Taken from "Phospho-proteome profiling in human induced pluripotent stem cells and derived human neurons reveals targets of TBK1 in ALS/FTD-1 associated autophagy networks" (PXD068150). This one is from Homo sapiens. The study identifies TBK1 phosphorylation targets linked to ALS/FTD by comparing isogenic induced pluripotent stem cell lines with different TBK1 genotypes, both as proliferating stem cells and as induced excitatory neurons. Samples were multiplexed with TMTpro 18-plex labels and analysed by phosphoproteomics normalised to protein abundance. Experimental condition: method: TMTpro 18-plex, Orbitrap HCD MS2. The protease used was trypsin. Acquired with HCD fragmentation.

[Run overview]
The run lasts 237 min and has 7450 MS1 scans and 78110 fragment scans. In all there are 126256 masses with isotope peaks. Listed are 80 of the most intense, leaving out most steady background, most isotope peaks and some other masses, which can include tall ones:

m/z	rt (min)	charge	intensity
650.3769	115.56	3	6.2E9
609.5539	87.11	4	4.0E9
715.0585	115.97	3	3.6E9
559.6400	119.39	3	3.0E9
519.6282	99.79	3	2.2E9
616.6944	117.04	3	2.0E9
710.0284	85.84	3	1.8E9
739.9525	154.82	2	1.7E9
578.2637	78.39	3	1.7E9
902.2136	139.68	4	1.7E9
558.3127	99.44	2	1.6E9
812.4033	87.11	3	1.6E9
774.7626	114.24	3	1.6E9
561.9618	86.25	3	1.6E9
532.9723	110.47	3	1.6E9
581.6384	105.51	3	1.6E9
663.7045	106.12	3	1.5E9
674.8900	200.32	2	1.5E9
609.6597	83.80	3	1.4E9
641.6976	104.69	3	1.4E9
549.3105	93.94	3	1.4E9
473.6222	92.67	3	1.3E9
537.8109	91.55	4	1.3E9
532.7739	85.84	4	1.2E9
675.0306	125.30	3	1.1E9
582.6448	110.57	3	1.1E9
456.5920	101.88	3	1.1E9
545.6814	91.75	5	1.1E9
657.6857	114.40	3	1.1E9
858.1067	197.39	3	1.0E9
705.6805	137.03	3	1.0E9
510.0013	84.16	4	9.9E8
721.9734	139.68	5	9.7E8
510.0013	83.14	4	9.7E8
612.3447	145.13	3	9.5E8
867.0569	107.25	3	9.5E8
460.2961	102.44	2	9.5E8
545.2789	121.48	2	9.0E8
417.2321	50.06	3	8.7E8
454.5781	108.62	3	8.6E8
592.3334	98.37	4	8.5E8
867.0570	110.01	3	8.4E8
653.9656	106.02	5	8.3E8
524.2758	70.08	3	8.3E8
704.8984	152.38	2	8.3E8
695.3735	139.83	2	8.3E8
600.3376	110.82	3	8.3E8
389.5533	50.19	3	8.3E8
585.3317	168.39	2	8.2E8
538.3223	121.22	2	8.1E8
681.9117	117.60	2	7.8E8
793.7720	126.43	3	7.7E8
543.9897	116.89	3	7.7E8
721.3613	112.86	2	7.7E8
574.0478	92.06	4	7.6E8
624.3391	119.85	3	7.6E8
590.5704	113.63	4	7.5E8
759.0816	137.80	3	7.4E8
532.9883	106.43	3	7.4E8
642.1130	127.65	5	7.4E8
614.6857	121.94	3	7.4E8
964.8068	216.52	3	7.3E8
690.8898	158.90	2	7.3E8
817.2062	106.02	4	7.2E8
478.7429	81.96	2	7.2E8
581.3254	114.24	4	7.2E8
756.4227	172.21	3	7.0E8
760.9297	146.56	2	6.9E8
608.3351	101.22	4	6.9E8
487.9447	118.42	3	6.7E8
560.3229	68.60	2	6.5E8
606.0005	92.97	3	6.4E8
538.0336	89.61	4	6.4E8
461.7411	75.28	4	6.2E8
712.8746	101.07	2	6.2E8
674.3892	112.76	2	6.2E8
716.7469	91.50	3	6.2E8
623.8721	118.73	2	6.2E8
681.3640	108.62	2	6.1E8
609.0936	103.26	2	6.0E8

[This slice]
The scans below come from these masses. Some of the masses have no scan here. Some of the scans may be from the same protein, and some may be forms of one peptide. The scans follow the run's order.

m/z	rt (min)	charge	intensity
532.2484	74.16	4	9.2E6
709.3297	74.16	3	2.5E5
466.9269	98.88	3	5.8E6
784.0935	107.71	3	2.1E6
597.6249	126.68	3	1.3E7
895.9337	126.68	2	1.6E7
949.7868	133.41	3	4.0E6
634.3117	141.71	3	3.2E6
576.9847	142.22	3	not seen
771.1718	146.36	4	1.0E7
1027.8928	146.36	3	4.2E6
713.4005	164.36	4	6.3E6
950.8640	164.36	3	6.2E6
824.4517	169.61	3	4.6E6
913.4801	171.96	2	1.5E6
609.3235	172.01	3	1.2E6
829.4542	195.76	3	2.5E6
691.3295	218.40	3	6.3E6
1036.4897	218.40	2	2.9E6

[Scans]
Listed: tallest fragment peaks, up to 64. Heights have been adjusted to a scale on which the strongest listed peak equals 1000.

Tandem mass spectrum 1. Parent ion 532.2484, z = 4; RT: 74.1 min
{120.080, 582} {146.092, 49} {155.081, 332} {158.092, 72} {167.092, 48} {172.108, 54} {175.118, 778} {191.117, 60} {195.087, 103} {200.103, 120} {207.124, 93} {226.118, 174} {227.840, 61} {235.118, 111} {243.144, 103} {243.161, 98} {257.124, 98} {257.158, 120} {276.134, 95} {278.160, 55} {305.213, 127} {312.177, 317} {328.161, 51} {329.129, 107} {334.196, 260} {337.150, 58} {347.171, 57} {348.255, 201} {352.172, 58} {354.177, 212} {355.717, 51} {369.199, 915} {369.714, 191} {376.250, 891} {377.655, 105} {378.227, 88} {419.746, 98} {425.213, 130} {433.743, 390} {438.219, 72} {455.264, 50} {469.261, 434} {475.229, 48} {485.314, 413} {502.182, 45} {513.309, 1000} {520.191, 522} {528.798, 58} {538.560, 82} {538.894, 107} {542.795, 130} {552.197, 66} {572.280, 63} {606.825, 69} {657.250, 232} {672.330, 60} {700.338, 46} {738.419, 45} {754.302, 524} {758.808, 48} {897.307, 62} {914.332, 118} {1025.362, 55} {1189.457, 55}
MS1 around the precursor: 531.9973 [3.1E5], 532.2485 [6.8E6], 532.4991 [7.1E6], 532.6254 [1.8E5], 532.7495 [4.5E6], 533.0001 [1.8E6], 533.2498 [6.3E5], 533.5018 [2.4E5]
Peaks accounted for: 175.118 [y1] | 312.177 [y2] | 369.199 [y3] | 520.191 [y4] | 657.250 [y5] | 329.129 [y5++] | 754.302 [y6] | 377.655 [y6++] | 914.332 [y7] | 1189.457 [y9] | 758.808 [y13++] | 538.560 [y14+++] | 376.250 [b1] | 513.309 [b2] | 257.158 [b2++] | 334.196 [b4++] | 738.419 [b5] | 369.714 [b5++] | 433.743 [b6++] | 469.261 [b7++] | 542.795 [b8++] | 606.825 [b9++] | 158.092 [y1-NH3] | 352.172 [y3-NH3] | 502.182 [y4-H2O] | 897.307 [y7-NH3] | 1025.362 [y8-NH3] | 348.255 [a1] | 485.314 [a2] | 155.081 [internal PG] | 167.092 [internal GH-CO] | 172.108 [internal AQ-CO] | 195.087 [internal GH] | 200.103 [internal AQ] | 207.124 [internal HP-CO] | 226.118 [internal PGA] | 235.118 [internal HP] | 257.124 [internal GAQ] | 276.134 [internal FQ] | 328.161 [internal GAQA] | 347.171 [internal QAF] | 354.177 [internal PGAQ] | 425.213 [internal PGAQA] | 475.229 [internal QAFQ] | 572.280 [internal PGAQAF] | 120.080 [Imm-F] | 305.213 [intact tag] | 538.894 [y14+++ 13C]
Plausible peptides: {"[TMTpro]-AHPGAQAFQC[Carbamidomethyl]PHC[Trioxidation]GHR": "90%"}
Source protein: Zinc finger protein 219 (ZNF219, Q9P2Y4)

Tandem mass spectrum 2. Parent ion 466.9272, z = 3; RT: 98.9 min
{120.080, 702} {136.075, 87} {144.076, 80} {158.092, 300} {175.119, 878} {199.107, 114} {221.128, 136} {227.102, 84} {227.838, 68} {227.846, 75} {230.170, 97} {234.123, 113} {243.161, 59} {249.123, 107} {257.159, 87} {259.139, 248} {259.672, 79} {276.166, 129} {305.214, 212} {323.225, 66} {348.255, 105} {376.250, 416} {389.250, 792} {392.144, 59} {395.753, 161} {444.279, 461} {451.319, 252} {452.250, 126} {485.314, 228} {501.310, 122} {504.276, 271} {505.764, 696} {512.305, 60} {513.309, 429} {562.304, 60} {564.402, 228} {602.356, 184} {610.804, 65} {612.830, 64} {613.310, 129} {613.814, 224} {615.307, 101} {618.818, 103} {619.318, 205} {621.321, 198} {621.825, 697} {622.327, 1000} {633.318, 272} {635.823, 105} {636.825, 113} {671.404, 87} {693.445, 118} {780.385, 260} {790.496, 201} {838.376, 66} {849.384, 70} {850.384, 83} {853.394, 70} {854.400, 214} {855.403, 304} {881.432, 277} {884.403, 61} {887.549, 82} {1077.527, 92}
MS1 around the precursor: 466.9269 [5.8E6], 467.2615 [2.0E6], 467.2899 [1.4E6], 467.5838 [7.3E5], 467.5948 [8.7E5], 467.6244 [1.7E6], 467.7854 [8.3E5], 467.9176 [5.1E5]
Peaks accounted for: 175.119 [y1] | 276.166 [y2] | 389.250 [y3] | 504.276 [y4] | 633.318 [y5] | 780.385 [y6] | 881.432 [y7] | 259.672 [b2++] | 505.764 [b6++] | 562.304 [b7++] | 612.830 [b8++] | 158.092 [y1-NH3] | 259.139 [y2-NH3] | 615.307 [y5-H2O] | 501.310 [b2-NH3] | 602.356 [b3-NH3] | 392.144 [internal FED] | 120.080 [Imm-F] | 305.214 [intact tag]
Plausible peptides: {"[TMTpro]-GRTFEDITR": "99%"}
Source protein: Solute carrier family 2, facilitated glucose transporter member 14 (SLC2A14, Q8TDB8) (or a close relative)

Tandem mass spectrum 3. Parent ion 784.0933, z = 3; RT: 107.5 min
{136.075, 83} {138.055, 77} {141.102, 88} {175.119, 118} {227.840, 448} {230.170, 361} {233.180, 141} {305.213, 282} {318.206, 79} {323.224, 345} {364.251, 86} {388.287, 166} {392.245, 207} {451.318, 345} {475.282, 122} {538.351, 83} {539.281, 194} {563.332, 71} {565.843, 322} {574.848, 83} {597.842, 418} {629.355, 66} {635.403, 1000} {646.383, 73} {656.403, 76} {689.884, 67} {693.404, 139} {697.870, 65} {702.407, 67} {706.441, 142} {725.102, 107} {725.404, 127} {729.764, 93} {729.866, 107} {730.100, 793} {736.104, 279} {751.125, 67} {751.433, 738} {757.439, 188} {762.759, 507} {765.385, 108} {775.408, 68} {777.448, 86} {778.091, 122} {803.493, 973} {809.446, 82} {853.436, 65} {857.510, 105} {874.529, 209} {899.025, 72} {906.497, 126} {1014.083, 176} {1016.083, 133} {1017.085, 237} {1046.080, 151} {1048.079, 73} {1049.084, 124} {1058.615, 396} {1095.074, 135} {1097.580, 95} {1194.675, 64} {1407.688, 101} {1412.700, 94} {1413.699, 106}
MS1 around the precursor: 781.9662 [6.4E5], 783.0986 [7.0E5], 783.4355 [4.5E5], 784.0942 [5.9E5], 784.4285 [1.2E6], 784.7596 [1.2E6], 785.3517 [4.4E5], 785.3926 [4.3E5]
Peaks accounted for: 451.318 [y1] | 538.351 [y2] | 635.403 [y3] | 318.206 [y3++] | 706.441 [y4] | 803.493 [y5] | 874.529 [y6] | 1058.615 [y8] | 906.497 [y12++] | 392.245 [b1] | 539.281 [b2] | 563.332 [b5++] | 857.510 [y6-NH3] | 475.282 [b2-CH4SO] | 629.355 [b4-CH4SO] | 1194.675 [b6-H3PO4] | 597.842 [b6-H3PO4++] | 689.884 [b8-H3PO4++] | 729.866 [b8-H2O++] | 725.404 [b9-H3PO4++] | 765.385 [b9-H2O++] | 809.446 [b11-H3PO4++] | 364.251 [a1] | 751.433 [precursor-H3PO4+++] | 762.759 [precursor-CH4SO+++] | 778.091 [precursor-H2O+++] | 305.213 [intact tag]
Plausible peptides: {"[TMTpro]-SM[Oxidation]PGK[TMTpro]S[Phospho]PSAPAPSK[TMTpro]": "99%"}
Source protein: Neuron navigator 2 (NAV2, Q8IVL1)

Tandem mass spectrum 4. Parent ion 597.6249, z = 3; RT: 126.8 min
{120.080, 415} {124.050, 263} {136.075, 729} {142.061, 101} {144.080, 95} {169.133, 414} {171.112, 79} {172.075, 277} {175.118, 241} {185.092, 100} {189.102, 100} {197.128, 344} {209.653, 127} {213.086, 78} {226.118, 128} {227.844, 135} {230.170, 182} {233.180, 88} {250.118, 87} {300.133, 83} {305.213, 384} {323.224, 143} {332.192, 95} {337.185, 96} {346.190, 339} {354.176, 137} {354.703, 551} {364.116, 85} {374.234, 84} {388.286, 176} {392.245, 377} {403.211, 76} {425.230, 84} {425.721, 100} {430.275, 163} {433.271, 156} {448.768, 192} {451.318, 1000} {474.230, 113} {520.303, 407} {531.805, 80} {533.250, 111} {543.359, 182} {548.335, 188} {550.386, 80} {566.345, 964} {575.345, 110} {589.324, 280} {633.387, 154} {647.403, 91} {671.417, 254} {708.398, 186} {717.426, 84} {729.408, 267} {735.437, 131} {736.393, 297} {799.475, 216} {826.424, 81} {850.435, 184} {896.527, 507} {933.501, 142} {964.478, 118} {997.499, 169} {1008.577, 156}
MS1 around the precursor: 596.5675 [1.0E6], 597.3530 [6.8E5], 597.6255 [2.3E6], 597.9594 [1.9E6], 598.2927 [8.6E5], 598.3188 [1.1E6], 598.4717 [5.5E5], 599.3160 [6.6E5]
Peaks accounted for: 451.318 [y1] | 566.345 [y2] | 729.408 [y3] | 392.245 [b1] | 520.303 [b2] | 548.335 [y2-H2O] | 826.424 [y4-NH3] | 589.324 [b3-H3PO4] | 736.393 [b4-H3PO4] | 850.435 [b5-H3PO4] | 964.478 [b6-H3PO4] | 120.080 [Imm-F] | 136.075 [Imm-Y] | 305.213 [intact tag]
Plausible peptides: {"[TMTpro]-SQS[Phospho]FNNYDK[TMTpro]": "99%"}
Source protein: Neuron navigator 2 (NAV2, Q8IVL1)

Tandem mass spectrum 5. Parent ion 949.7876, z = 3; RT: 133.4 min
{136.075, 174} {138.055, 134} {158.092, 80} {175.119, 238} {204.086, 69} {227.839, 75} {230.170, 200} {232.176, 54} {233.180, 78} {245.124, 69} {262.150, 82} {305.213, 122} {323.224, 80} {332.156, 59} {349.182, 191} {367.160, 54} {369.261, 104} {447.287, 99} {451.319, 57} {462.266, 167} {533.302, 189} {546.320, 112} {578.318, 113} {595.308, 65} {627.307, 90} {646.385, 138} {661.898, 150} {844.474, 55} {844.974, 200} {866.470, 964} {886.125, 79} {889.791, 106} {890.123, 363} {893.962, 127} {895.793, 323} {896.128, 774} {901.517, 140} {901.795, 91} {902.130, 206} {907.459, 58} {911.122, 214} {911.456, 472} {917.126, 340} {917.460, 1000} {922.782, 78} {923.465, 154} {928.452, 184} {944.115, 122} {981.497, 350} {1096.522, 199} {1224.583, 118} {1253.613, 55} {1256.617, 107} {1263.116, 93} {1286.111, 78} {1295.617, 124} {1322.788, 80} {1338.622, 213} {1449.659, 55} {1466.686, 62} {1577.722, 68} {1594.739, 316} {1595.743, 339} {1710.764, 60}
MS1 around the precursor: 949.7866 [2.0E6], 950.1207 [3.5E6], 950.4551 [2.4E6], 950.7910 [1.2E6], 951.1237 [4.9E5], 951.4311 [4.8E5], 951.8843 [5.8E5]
Peaks accounted for: 175.119 [y1] | 262.150 [y2] | 349.182 [y3] | 462.266 [y4] | 533.302 [y5] | 646.385 [y6] | 866.470 [y8] | 981.497 [y9] | 1096.522 [y10] | 1224.583 [y11] | 1338.622 [y12] | 1466.686 [y13] | 1594.739 [y15] | 369.261 [b1++] | 1253.613 [b5] | 627.307 [b5++] | 158.092 [y1-NH3] | 245.124 [y2-NH3] | 332.156 [y3-NH3] | 1449.659 [y13-NH3] | 1577.722 [y15-NH3] | 447.287 [b3-H3PO4++] | 578.318 [b5-H3PO4++] | 917.126 [precursor-H3PO4+++] | 928.452 [precursor-CH4SO+++] | 944.115 [precursor-NH3+++] | 136.075 [Imm-Y] | 305.213 [intact tag] | 917.460 [precursor-H3PO4+++ 13C] | 1595.743 [y15 13C]
Plausible peptides: {"[TMTpro]-K[TMTpro]SS[Phospho]M[Oxidation]DGAQNQDDGYLALSSR": "60%", "[TMTpro]-K[TMTpro]S[Phospho]SM[Oxidation]DGAQNQDDGYLALSSR": "35%"}
Source protein: Neuron navigator 2 (NAV2, Q8IVL1)

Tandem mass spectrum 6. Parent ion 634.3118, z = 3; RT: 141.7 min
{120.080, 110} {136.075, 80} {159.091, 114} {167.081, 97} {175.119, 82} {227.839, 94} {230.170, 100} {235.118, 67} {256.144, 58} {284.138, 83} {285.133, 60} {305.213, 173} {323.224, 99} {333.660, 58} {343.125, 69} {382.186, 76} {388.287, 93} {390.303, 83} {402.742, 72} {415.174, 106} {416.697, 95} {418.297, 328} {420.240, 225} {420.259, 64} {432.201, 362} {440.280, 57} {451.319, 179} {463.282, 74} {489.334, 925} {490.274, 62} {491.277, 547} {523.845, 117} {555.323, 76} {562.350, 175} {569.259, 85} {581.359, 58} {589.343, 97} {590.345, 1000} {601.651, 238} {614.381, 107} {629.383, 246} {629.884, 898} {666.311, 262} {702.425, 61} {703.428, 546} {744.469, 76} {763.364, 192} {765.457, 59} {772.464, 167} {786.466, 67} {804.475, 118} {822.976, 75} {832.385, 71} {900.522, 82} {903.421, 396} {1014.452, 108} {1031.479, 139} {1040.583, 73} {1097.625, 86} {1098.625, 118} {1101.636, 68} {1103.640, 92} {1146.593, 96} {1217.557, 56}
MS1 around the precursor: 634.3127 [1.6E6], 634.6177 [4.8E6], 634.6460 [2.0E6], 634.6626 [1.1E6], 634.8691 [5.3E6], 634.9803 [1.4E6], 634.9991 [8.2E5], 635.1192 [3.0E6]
Peaks accounted for: 175.119 [y1] | 432.201 [y3] | 569.259 [y4] | 285.133 [y4++] | 666.311 [y5] | 333.660 [y5++] | 763.364 [y6] | 382.186 [y6++] | 418.297 [b1] | 489.334 [b2] | 772.464 [b4] | 900.522 [b5] | 415.174 [y3-NH3] | 832.385 [y7-H3PO4] | 416.697 [y7-H3PO4++] | 903.421 [y8-H3PO4] | 1031.479 [y9-H3PO4] | 1217.557 [y10-H3PO4] | 1040.583 [b7-H3PO4] | 390.303 [a1] | 744.469 [a4] | 601.651 [precursor-H3PO4+++] | 159.091 [Imm-W] | 305.213 [intact tag]
Plausible peptides: {"[TMTpro]-LAPWQAS[Phospho]PPHPC[Carbamidomethyl]R": "99%"}
Source protein: Structure-specific endonuclease subunit SLX4 (SLX4, Q8IY92)

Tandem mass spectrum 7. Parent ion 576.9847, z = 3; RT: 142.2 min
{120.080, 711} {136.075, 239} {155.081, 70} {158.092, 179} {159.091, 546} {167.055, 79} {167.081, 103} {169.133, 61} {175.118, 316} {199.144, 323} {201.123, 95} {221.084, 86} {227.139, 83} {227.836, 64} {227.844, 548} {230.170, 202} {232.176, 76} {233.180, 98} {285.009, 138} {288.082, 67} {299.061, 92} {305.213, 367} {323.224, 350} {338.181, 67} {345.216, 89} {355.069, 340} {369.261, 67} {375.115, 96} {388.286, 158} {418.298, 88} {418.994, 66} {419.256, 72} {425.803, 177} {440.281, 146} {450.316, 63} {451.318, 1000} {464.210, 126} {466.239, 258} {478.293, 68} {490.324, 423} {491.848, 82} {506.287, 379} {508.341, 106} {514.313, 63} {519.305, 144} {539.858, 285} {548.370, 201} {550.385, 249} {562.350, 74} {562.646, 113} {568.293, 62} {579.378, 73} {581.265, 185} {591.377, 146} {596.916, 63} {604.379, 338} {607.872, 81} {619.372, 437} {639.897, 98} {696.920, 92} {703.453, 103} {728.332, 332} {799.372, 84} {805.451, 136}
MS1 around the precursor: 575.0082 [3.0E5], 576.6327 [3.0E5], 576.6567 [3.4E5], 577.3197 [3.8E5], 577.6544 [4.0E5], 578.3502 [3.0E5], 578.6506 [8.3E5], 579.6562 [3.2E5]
Peaks accounted for: 451.318 [y1] | 550.385 [y2] | 419.256 [b1] | 506.287 [b2] | 619.372 [b3] | 805.451 [b4] | 478.293 [a2] | 591.377 [a3] | 288.082 [internal GDD] | 375.115 [internal SGDD] | 159.091 [Imm-W] | 305.213 [intact tag]
Plausible peptides: {"[TMTpro]-NSLWSGDDVK[TMTpro]": "99%"}
Source protein: Neuron navigator 2 (NAV2, Q8IVL1)

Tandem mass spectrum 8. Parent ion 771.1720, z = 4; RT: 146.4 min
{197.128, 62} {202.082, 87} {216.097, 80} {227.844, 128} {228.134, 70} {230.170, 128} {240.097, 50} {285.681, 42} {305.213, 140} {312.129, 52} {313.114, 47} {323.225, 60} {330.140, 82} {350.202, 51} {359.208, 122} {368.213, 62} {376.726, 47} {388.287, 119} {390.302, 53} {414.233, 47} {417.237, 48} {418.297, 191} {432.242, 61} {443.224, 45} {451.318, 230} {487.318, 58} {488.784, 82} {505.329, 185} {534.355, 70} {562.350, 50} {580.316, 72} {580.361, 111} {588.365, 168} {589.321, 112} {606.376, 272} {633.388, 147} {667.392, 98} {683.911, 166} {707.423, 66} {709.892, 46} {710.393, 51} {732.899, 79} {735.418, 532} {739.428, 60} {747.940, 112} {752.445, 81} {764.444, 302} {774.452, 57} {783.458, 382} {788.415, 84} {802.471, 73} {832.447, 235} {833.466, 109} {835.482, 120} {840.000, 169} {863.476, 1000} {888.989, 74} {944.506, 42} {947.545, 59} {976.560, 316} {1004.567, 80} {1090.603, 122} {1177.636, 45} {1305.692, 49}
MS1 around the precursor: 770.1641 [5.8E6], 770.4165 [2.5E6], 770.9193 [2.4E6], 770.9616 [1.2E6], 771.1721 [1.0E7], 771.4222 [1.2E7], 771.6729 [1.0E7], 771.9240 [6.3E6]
Peaks accounted for: 451.318 [y1] | 580.361 [y2] | 667.392 [y3] | 764.444 [y4] | 732.899 [y7++] | 832.447 [y9++] | 888.989 [y10++] | 418.297 [b1] | 505.329 [b2] | 606.376 [b3] | 735.418 [b4] | 863.476 [b5] | 976.560 [b6] | 1090.603 [b7] | 1177.636 [b8] | 1305.692 [b9] | 562.350 [y2-H2O] | 833.466 [y5-H3PO4] | 417.237 [y5-H3PO4++] | 633.388 [y6-H3PO4++] | 683.911 [y7-H3PO4++] | 747.940 [y8-H3PO4++] | 788.415 [y8-NH3++] | 783.458 [y9-H3PO4++] | 840.000 [y10-H3PO4++] | 944.506 [y11-NH3++] | 947.545 [y12-H3PO4++] | 1004.567 [y13-H3PO4++] | 487.318 [b2-H2O] | 588.365 [b3-H2O] | 390.302 [a1] | 707.423 [a4] | 835.482 [a5] | 202.082 [internal NS] | 216.097 [internal SQ] | 228.134 [internal IN] | 312.129 [internal NSQ-H2O] | 330.140 [internal NSQ] | 414.233 [internal IAQT] | 443.224 [internal QINS] | 534.355 [internal TK[TMTpro]] | 305.213 [intact tag]
Plausible peptides: {"[TMTpro]-LSTEQINSQIAQTK[TMTpro]S[Phospho]PSEK[TMTpro]": "99%"}
Source protein: Teashirt homolog 3 (TSHZ3, Q63HK5)

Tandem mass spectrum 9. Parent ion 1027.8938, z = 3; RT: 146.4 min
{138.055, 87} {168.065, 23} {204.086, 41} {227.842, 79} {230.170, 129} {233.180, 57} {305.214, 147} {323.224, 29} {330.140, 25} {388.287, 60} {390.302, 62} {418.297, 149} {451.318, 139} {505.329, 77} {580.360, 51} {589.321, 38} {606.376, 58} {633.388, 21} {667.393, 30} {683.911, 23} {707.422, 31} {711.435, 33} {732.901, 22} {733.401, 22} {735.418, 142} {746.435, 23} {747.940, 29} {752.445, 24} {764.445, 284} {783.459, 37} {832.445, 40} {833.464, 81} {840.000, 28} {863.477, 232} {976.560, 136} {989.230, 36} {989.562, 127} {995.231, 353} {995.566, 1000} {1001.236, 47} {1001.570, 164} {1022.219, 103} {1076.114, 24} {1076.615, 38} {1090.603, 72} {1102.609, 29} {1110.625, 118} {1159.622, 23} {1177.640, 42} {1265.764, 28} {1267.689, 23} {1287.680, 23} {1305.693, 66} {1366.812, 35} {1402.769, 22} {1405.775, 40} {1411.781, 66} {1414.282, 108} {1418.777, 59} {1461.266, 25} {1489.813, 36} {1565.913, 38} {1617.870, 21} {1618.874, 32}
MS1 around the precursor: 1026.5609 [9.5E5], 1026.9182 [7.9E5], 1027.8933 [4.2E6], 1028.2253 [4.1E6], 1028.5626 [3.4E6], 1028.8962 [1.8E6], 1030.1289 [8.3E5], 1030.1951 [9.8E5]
Same neutral mass as scan 8, at another charge and at about the same time. The peaks in common include scan 8's b8, b9, y1, y2, y3, y4, y7++ and y9++.
Peaks accounted for: 451.318 [y1] | 580.360 [y2] | 667.393 [y3] | 764.445 [y4] | 732.901 [y7++] | 832.445 [y9++] | 418.297 [b1] | 505.329 [b2] | 606.376 [b3] | 735.418 [b4] | 863.477 [b5] | 976.560 [b6] | 1090.603 [b7] | 1177.640 [b8] | 1305.693 [b9] | 1418.777 [b10] | 1489.813 [b11] | 1617.870 [b12] | 1076.114 [b14++] | 1159.622 [b15++] | 746.435 [y4-H2O] | 833.464 [y5-H3PO4] | 1265.764 [y6-H3PO4] | 633.388 [y6-H3PO4++] | 1366.812 [y7-H3PO4] | 683.911 [y7-H3PO4++] | 747.940 [y8-H3PO4++] | 1565.913 [y9-H3PO4] | 783.459 [y9-H3PO4++] | 840.000 [y10-H3PO4++] | 1287.680 [b9-H2O] | 1110.625 [b15-H3PO4++] | 390.302 [a1] | 707.422 [a4] | 995.231 [precursor-H3PO4+++] | 1022.219 [precursor-NH3+++] | 330.140 [internal NSQ] | 305.214 [intact tag] | 733.401 [y7++ 13C] | 995.566 [precursor-H3PO4+++ 13C] | 1076.615 [b14++ 13C] | 1618.874 [b12 13C]
Plausible peptides: {"[TMTpro]-LSTEQINSQIAQTK[TMTpro]S[Phospho]PSEK[TMTpro]": "99%"}
Source protein: Teashirt homolog 3 (TSHZ3, Q63HK5)

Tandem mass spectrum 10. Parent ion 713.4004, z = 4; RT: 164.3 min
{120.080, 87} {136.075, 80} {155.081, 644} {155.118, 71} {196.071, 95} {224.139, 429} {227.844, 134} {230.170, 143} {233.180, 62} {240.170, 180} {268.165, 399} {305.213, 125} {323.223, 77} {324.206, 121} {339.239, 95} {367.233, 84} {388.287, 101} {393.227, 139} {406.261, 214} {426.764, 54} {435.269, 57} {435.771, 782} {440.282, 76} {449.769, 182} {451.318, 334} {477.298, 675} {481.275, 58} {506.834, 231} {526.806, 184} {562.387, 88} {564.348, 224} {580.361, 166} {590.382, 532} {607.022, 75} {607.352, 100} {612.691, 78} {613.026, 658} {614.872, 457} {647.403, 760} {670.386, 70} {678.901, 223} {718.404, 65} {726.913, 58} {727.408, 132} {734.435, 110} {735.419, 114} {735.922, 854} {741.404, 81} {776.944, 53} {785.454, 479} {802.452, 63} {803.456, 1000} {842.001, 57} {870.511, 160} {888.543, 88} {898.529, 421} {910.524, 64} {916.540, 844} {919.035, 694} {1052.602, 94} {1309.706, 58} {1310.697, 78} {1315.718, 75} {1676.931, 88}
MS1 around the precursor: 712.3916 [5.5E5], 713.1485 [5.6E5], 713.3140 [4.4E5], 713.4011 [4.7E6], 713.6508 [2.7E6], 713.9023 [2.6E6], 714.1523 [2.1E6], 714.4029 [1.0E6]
Peaks accounted for: 451.318 [y1] | 580.361 [y2] | 506.834 [y3++] | 564.348 [y4++] | 614.872 [y5++] | 678.901 [y6++] | 735.922 [y7++] | 785.454 [y8++] | 842.001 [y9++] | 870.511 [y10++] | 919.035 [y11++] | 613.026 [y11+++] | 406.261 [b1] | 477.298 [b2] | 590.382 [b3] | 647.403 [b4] | 734.435 [b5] | 670.386 [y6-NH3++] | 726.913 [y7-H2O++] | 727.408 [y7-NH3++] | 776.944 [y8-NH3++] | 910.524 [y11-NH3++] | 803.456 [b6-H3PO4] | 916.540 [b7-H3PO4] | 562.387 [a3] | 155.081 [internal PG] | 268.165 [internal LPG] | 367.233 [internal PGLV] | 481.275 [internal PGLVN] | 305.213 [intact tag]
Plausible peptides: {"[TMTpro]-TALGSS[Phospho]LPGLVNQTDK[TMTpro]EK[TMTpro]": "90%", "[TMTpro]-TALGS[Phospho]SLPGLVNQTDK[TMTpro]EK[TMTpro]": "10%"}
Source protein: Neuron navigator 2 (NAV2, Q8IVL1)

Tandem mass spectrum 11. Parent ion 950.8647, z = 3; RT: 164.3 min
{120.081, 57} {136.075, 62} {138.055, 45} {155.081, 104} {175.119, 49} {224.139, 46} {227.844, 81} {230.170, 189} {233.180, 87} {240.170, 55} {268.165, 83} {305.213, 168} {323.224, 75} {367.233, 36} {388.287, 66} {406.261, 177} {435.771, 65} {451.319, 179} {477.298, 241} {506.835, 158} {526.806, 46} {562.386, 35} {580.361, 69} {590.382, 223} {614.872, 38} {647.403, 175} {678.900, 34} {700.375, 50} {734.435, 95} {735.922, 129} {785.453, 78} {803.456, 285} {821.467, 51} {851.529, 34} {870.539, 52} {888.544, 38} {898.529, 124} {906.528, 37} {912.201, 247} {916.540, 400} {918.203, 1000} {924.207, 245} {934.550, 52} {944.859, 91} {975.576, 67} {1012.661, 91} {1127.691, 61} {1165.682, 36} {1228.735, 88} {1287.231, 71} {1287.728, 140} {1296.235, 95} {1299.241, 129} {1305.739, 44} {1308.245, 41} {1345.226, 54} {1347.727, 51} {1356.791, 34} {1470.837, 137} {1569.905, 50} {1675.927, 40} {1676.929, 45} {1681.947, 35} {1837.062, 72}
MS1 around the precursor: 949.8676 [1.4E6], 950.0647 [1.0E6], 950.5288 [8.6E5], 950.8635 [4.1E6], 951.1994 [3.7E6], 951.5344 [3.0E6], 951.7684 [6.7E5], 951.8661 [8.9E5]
The same neutral mass as scan 10, in a different charge state and at about the same time. The peaks in common include that scan's b5, y1, y2, y3++, y5++, y6++, y7++ and y8++.
Peaks accounted for: 451.319 [y1] | 580.361 [y2] | 1012.661 [y3] | 506.835 [y3++] | 1127.691 [y4] | 1228.735 [y5] | 614.872 [y5++] | 1356.791 [y6] | 678.900 [y6++] | 1470.837 [y7] | 735.922 [y7++] | 1569.905 [y8] | 785.453 [y8++] | 1837.062 [y11] | 975.576 [y12++] | 406.261 [b1] | 477.298 [b2] | 590.382 [b3] | 647.403 [b4] | 734.435 [b5] | 803.456 [b6-H3PO4] | 916.540 [b7-H3PO4] | 562.386 [a3] | 918.203 [precursor-H3PO4+++] | 944.859 [precursor-H2O+++] | 155.081 [internal PG] | 268.165 [internal LPG] | 367.233 [internal PGLV] | 305.213 [intact tag]
Plausible peptides: {"[TMTpro]-TALGSS[Phospho]LPGLVNQTDK[TMTpro]EK[TMTpro]": "98%"}
Source protein: Neuron navigator 2 (NAV2, Q8IVL1)

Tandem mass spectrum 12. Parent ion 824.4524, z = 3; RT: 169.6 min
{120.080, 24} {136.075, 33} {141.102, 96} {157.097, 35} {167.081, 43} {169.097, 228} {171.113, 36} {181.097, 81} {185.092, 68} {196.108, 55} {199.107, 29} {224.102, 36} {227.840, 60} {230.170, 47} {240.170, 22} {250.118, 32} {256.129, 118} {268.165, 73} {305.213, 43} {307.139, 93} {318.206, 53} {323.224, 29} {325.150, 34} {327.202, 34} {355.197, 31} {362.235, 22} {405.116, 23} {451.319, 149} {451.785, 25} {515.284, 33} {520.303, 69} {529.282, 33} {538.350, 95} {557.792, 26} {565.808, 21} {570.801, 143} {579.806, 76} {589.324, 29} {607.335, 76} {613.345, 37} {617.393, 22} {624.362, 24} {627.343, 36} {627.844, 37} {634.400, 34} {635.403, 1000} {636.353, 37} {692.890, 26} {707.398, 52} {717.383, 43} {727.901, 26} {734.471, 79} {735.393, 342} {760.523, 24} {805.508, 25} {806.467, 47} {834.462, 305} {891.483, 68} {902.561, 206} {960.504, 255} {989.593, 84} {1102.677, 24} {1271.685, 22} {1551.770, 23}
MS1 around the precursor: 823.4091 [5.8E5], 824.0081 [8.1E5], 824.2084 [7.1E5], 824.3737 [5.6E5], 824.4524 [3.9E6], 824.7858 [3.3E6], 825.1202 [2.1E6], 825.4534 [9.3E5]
Peaks accounted for: 451.319 [y1] | 538.350 [y2] | 635.403 [y3] | 318.206 [y3++] | 734.471 [y4] | 805.508 [y5] | 902.561 [y6] | 451.785 [y6++] | 989.593 [y7] | 1102.677 [y8] | 362.235 [b1] | 520.303 [b3] | 607.335 [b4] | 735.393 [b5] | 834.462 [b6] | 891.483 [b7] | 617.393 [y3-H2O] | 589.324 [b4-H2O] | 717.383 [b5-H2O] | 960.504 [b8-H3PO4] | 1271.685 [b11-H3PO4] | 1551.770 [b13-H2O] | 707.398 [a5] | 806.467 [a6] | 141.102 [internal PA-CO] | 157.097 [internal VG] | 167.081 [internal SP-H2O] | 169.097 [internal PA] | 171.113 [internal AV] | 181.097 [internal PT-H2O] | 185.092 [internal SP] | 199.107 [internal PT] | 256.129 [internal SPA] | 268.165 [internal PAV] | 355.197 [internal SPAV] | 305.213 [intact tag]
Plausible peptides: {"[TMTpro]-GGTSQVGS[Phospho]PTLLSPAVPSK[TMTpro]": "98%"}
Source protein: Structure-specific endonuclease subunit SLX4 (SLX4, Q8IY92)

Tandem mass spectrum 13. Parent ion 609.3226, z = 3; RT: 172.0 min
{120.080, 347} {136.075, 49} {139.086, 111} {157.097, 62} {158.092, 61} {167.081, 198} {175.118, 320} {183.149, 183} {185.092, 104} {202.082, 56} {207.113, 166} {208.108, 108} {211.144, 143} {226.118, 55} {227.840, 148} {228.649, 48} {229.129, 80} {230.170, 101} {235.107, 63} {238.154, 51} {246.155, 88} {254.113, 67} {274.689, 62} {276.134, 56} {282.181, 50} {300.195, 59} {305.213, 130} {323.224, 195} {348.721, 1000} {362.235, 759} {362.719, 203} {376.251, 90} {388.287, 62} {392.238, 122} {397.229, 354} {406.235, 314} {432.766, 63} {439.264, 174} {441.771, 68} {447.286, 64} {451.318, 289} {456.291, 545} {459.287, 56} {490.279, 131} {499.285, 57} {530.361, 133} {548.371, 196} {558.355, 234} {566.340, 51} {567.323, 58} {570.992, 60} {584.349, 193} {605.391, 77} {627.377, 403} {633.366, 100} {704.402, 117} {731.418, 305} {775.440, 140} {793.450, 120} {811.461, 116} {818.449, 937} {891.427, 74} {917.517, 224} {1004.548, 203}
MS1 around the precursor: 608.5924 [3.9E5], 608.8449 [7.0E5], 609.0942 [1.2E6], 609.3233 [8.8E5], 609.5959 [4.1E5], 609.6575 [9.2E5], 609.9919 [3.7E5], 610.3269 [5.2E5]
Peaks accounted for: 175.118 [y1] | 246.155 [y2] | 456.291 [y4] | 228.649 [y4++] | 584.349 [y5] | 731.418 [y6] | 818.449 [y7] | 917.517 [y8] | 1004.548 [y9] | 362.235 [b1] | 459.287 [b2] | 558.355 [b3] | 158.092 [y1-NH3] | 229.129 [y2-NH3] | 439.264 [y4-NH3] | 567.323 [y5-NH3] | 627.377 [b4-H3PO4] | 811.461 [b6-H3PO4] | 891.427 [b6-H2O] | 530.361 [a3] | 157.097 [internal PS-CO] | 167.081 [internal PS-H2O] | 183.149 [internal PL-CO] | 185.092 [internal PS] | 207.113 [internal SF-CO] | 211.144 [internal PL] | 226.118 [internal QP] | 235.107 [internal SF] | 276.134 [internal FQ] | 282.181 [internal PLA] | 120.080 [Imm-F] | 305.213 [intact tag]
Plausible peptides: {"[TMTpro]-GPVS[Phospho]PSVSFQPLAR": "99%"}
Source protein: Mitochondrial antiviral-signaling protein (MAVS, Q7Z434)

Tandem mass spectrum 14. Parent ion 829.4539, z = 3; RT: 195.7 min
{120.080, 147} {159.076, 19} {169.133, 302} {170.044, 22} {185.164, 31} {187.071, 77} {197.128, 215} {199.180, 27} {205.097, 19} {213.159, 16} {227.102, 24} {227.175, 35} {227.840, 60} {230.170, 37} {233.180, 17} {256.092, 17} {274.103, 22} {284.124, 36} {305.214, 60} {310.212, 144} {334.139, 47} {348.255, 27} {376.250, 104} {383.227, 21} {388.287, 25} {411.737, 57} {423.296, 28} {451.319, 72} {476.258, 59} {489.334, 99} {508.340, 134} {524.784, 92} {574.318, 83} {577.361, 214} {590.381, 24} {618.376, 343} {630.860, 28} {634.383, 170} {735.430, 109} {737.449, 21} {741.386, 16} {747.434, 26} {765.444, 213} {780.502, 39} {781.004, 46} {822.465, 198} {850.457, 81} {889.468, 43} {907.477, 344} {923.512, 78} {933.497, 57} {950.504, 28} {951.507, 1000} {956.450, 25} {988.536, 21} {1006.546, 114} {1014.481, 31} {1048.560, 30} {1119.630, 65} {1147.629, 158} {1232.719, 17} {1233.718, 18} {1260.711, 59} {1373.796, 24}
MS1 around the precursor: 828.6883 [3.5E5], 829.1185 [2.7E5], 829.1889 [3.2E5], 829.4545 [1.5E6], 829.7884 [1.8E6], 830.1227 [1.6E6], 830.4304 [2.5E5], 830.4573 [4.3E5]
Peaks accounted for: -
Plausible peptides: no reliable match

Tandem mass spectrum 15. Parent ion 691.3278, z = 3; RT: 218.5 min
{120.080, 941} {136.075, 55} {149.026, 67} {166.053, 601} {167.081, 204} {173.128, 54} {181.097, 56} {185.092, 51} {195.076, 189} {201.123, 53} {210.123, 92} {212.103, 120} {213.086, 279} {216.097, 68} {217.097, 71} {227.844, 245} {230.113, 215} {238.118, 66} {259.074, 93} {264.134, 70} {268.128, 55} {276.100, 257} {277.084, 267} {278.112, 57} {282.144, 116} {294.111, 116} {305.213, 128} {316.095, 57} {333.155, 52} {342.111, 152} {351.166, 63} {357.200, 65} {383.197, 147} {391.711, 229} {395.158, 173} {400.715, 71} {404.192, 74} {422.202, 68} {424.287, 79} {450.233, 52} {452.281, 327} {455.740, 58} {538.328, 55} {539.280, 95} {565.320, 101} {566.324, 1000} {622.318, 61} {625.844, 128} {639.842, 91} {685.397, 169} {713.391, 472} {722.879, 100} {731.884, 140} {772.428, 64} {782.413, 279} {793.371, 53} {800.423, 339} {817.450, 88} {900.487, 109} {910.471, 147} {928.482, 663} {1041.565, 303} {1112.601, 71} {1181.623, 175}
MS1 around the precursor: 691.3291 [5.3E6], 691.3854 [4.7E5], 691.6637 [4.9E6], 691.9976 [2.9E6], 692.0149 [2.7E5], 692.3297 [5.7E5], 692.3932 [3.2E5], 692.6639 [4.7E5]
Peaks accounted for: 166.053 [y1] | 294.111 [y2] | 395.158 [y3] | 793.371 [y7] | 452.281 [b1] | 566.324 [b2] | 713.391 [b3] | 800.423 [b4] | 928.482 [b5] | 1041.565 [b6] | 1112.601 [b7] | 230.113 [y2-CH4SO] | 276.100 [y2-H2O] | 277.084 [y2-NH3] | 782.413 [b4-H2O] | 910.471 [b5-H2O] | 1181.623 [b8-H3PO4] | 424.287 [a1] | 538.328 [a2] | 685.397 [a3] | 772.428 [a4] | 900.487 [a5] | 173.128 [internal TV-CO] | 201.123 [internal TV] | 216.097 [internal SQ] | 120.080 [Imm-F] | 305.213 [intact tag]
Plausible peptides: {"[TMTpro]-FNFSQLAS[Phospho]PTTVTQM[Oxidation]": "98%"}
Source protein: Neuron navigator 2 (NAV2, Q8IVL1)

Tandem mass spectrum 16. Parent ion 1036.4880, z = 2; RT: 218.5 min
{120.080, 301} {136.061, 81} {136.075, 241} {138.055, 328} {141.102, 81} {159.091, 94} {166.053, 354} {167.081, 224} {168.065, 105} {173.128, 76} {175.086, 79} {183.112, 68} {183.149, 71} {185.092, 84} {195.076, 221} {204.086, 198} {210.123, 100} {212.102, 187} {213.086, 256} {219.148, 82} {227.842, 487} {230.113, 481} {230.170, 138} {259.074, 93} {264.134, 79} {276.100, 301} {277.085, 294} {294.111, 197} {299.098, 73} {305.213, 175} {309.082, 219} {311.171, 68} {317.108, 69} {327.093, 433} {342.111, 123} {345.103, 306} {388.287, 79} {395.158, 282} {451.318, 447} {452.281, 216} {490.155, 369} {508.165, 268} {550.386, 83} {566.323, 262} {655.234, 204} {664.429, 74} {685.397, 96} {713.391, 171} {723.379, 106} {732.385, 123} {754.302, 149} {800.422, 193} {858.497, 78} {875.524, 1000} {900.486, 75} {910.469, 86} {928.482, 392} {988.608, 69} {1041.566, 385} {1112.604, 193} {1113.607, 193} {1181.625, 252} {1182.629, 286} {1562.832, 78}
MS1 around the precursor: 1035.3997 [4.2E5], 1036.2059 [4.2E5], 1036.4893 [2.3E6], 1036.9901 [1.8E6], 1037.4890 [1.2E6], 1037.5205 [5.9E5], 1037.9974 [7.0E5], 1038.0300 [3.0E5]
The same neutral mass as scan 15, at another charge and at about the same time. Recurring here: scan 15's b3, b4, b5, b6, b7, y1, y2 and y3.
Peaks accounted for: 166.053 [y1] | 294.111 [y2] | 395.158 [y3] | 452.281 [b1] | 566.323 [b2] | 713.391 [b3] | 800.422 [b4] | 928.482 [b5] | 1041.566 [b6] | 1112.604 [b7] | 230.113 [y2-CH4SO] | 276.100 [y2-H2O] | 277.085 [y2-NH3] | 910.469 [b5-H2O] | 1181.625 [b8-H3PO4] | 685.397 [a3] | 900.486 [a5] | 120.080 [Imm-F] | 305.213 [intact tag] | 1113.607 [b7 13C] | 1182.629 [b8-H3PO4 13C]
Plausible peptides: {"[TMTpro]-FNFSQLAS[Phospho]PTTVTQM[Oxidation]": "90%", "[TMTpro]-FNFSQLASPTT[Phospho]VTQM[Oxidation]": "5%"}
Source protein: Neuron navigator 2 (NAV2, Q8IVL1)

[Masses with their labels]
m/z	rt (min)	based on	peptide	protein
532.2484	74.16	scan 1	[TMTpro]-AHPGAQAFQC[Carbamidomethyl]PHC[Trioxidation]GHR	ZNF219
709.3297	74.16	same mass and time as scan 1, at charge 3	[TMTpro]-AHPGAQAFQC[Carbamidomethyl]PHC[Trioxidation]GHR	ZNF219
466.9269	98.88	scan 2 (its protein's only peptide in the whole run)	[TMTpro]-GRTFEDITR	SLC2A14 (or a close relative) (rests on one peptide)
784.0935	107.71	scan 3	[TMTpro]-SM[Oxidation]PGK[TMTpro]S[Phospho]PSAPAPSK[TMTpro]	NAV2
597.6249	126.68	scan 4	[TMTpro]-SQS[Phospho]FNNYDK[TMTpro]	NAV2
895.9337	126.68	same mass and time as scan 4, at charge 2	[TMTpro]-SQS[Phospho]FNNYDK[TMTpro]	NAV2
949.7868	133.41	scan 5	[TMTpro]-K[TMTpro]SS[Phospho]M[Oxidation]DGAQNQDDGYLALSSR (site uncertain)	NAV2
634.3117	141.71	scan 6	[TMTpro]-LAPWQAS[Phospho]PPHPC[Carbamidomethyl]R	SLX4
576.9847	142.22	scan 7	[TMTpro]-NSLWSGDDVK[TMTpro]	NAV2
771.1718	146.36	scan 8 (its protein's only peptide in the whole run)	[TMTpro]-LSTEQINSQIAQTK[TMTpro]S[Phospho]PSEK[TMTpro]	TSHZ3 (rests on one peptide)
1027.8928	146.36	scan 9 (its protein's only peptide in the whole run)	[TMTpro]-LSTEQINSQIAQTK[TMTpro]S[Phospho]PSEK[TMTpro]	TSHZ3 (rests on one peptide)
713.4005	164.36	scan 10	[TMTpro]-TALGSS[Phospho]LPGLVNQTDK[TMTpro]EK[TMTpro] (site uncertain)	NAV2
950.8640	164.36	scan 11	[TMTpro]-TALGSS[Phospho]LPGLVNQTDK[TMTpro]EK[TMTpro]	NAV2
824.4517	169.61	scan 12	[TMTpro]-GGTSQVGS[Phospho]PTLLSPAVPSK[TMTpro]	SLX4
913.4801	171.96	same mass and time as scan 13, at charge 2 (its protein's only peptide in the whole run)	[TMTpro]-GPVS[Phospho]PSVSFQPLAR	MAVS (rests on one peptide)
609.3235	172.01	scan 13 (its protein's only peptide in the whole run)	[TMTpro]-GPVS[Phospho]PSVSFQPLAR	MAVS (rests on one peptide)
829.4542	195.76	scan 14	unassigned	-
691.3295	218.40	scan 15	[TMTpro]-FNFSQLAS[Phospho]PTTVTQM[Oxidation]	NAV2
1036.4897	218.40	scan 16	[TMTpro]-FNFSQLAS[Phospho]PTTVTQM[Oxidation] (site uncertain)	NAV2

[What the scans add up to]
- Scans 3, 4, 5, 7, 10, 11, 15 and 16: 6 peptides of Neuron navigator 2 (NAV2, Q8IVL1). These scans cover residues 309-317, 594-607, 1004-1013, 1189-1208, 1259-1276 and 1565-1579 of its 2488 residues.
- Scans 6 and 12: 2 peptides of Structure-specific endonuclease subunit SLX4 (SLX4, Q8IY92). These scans cover residues 1022-1034 and 1063-1081 of its 1834 residues.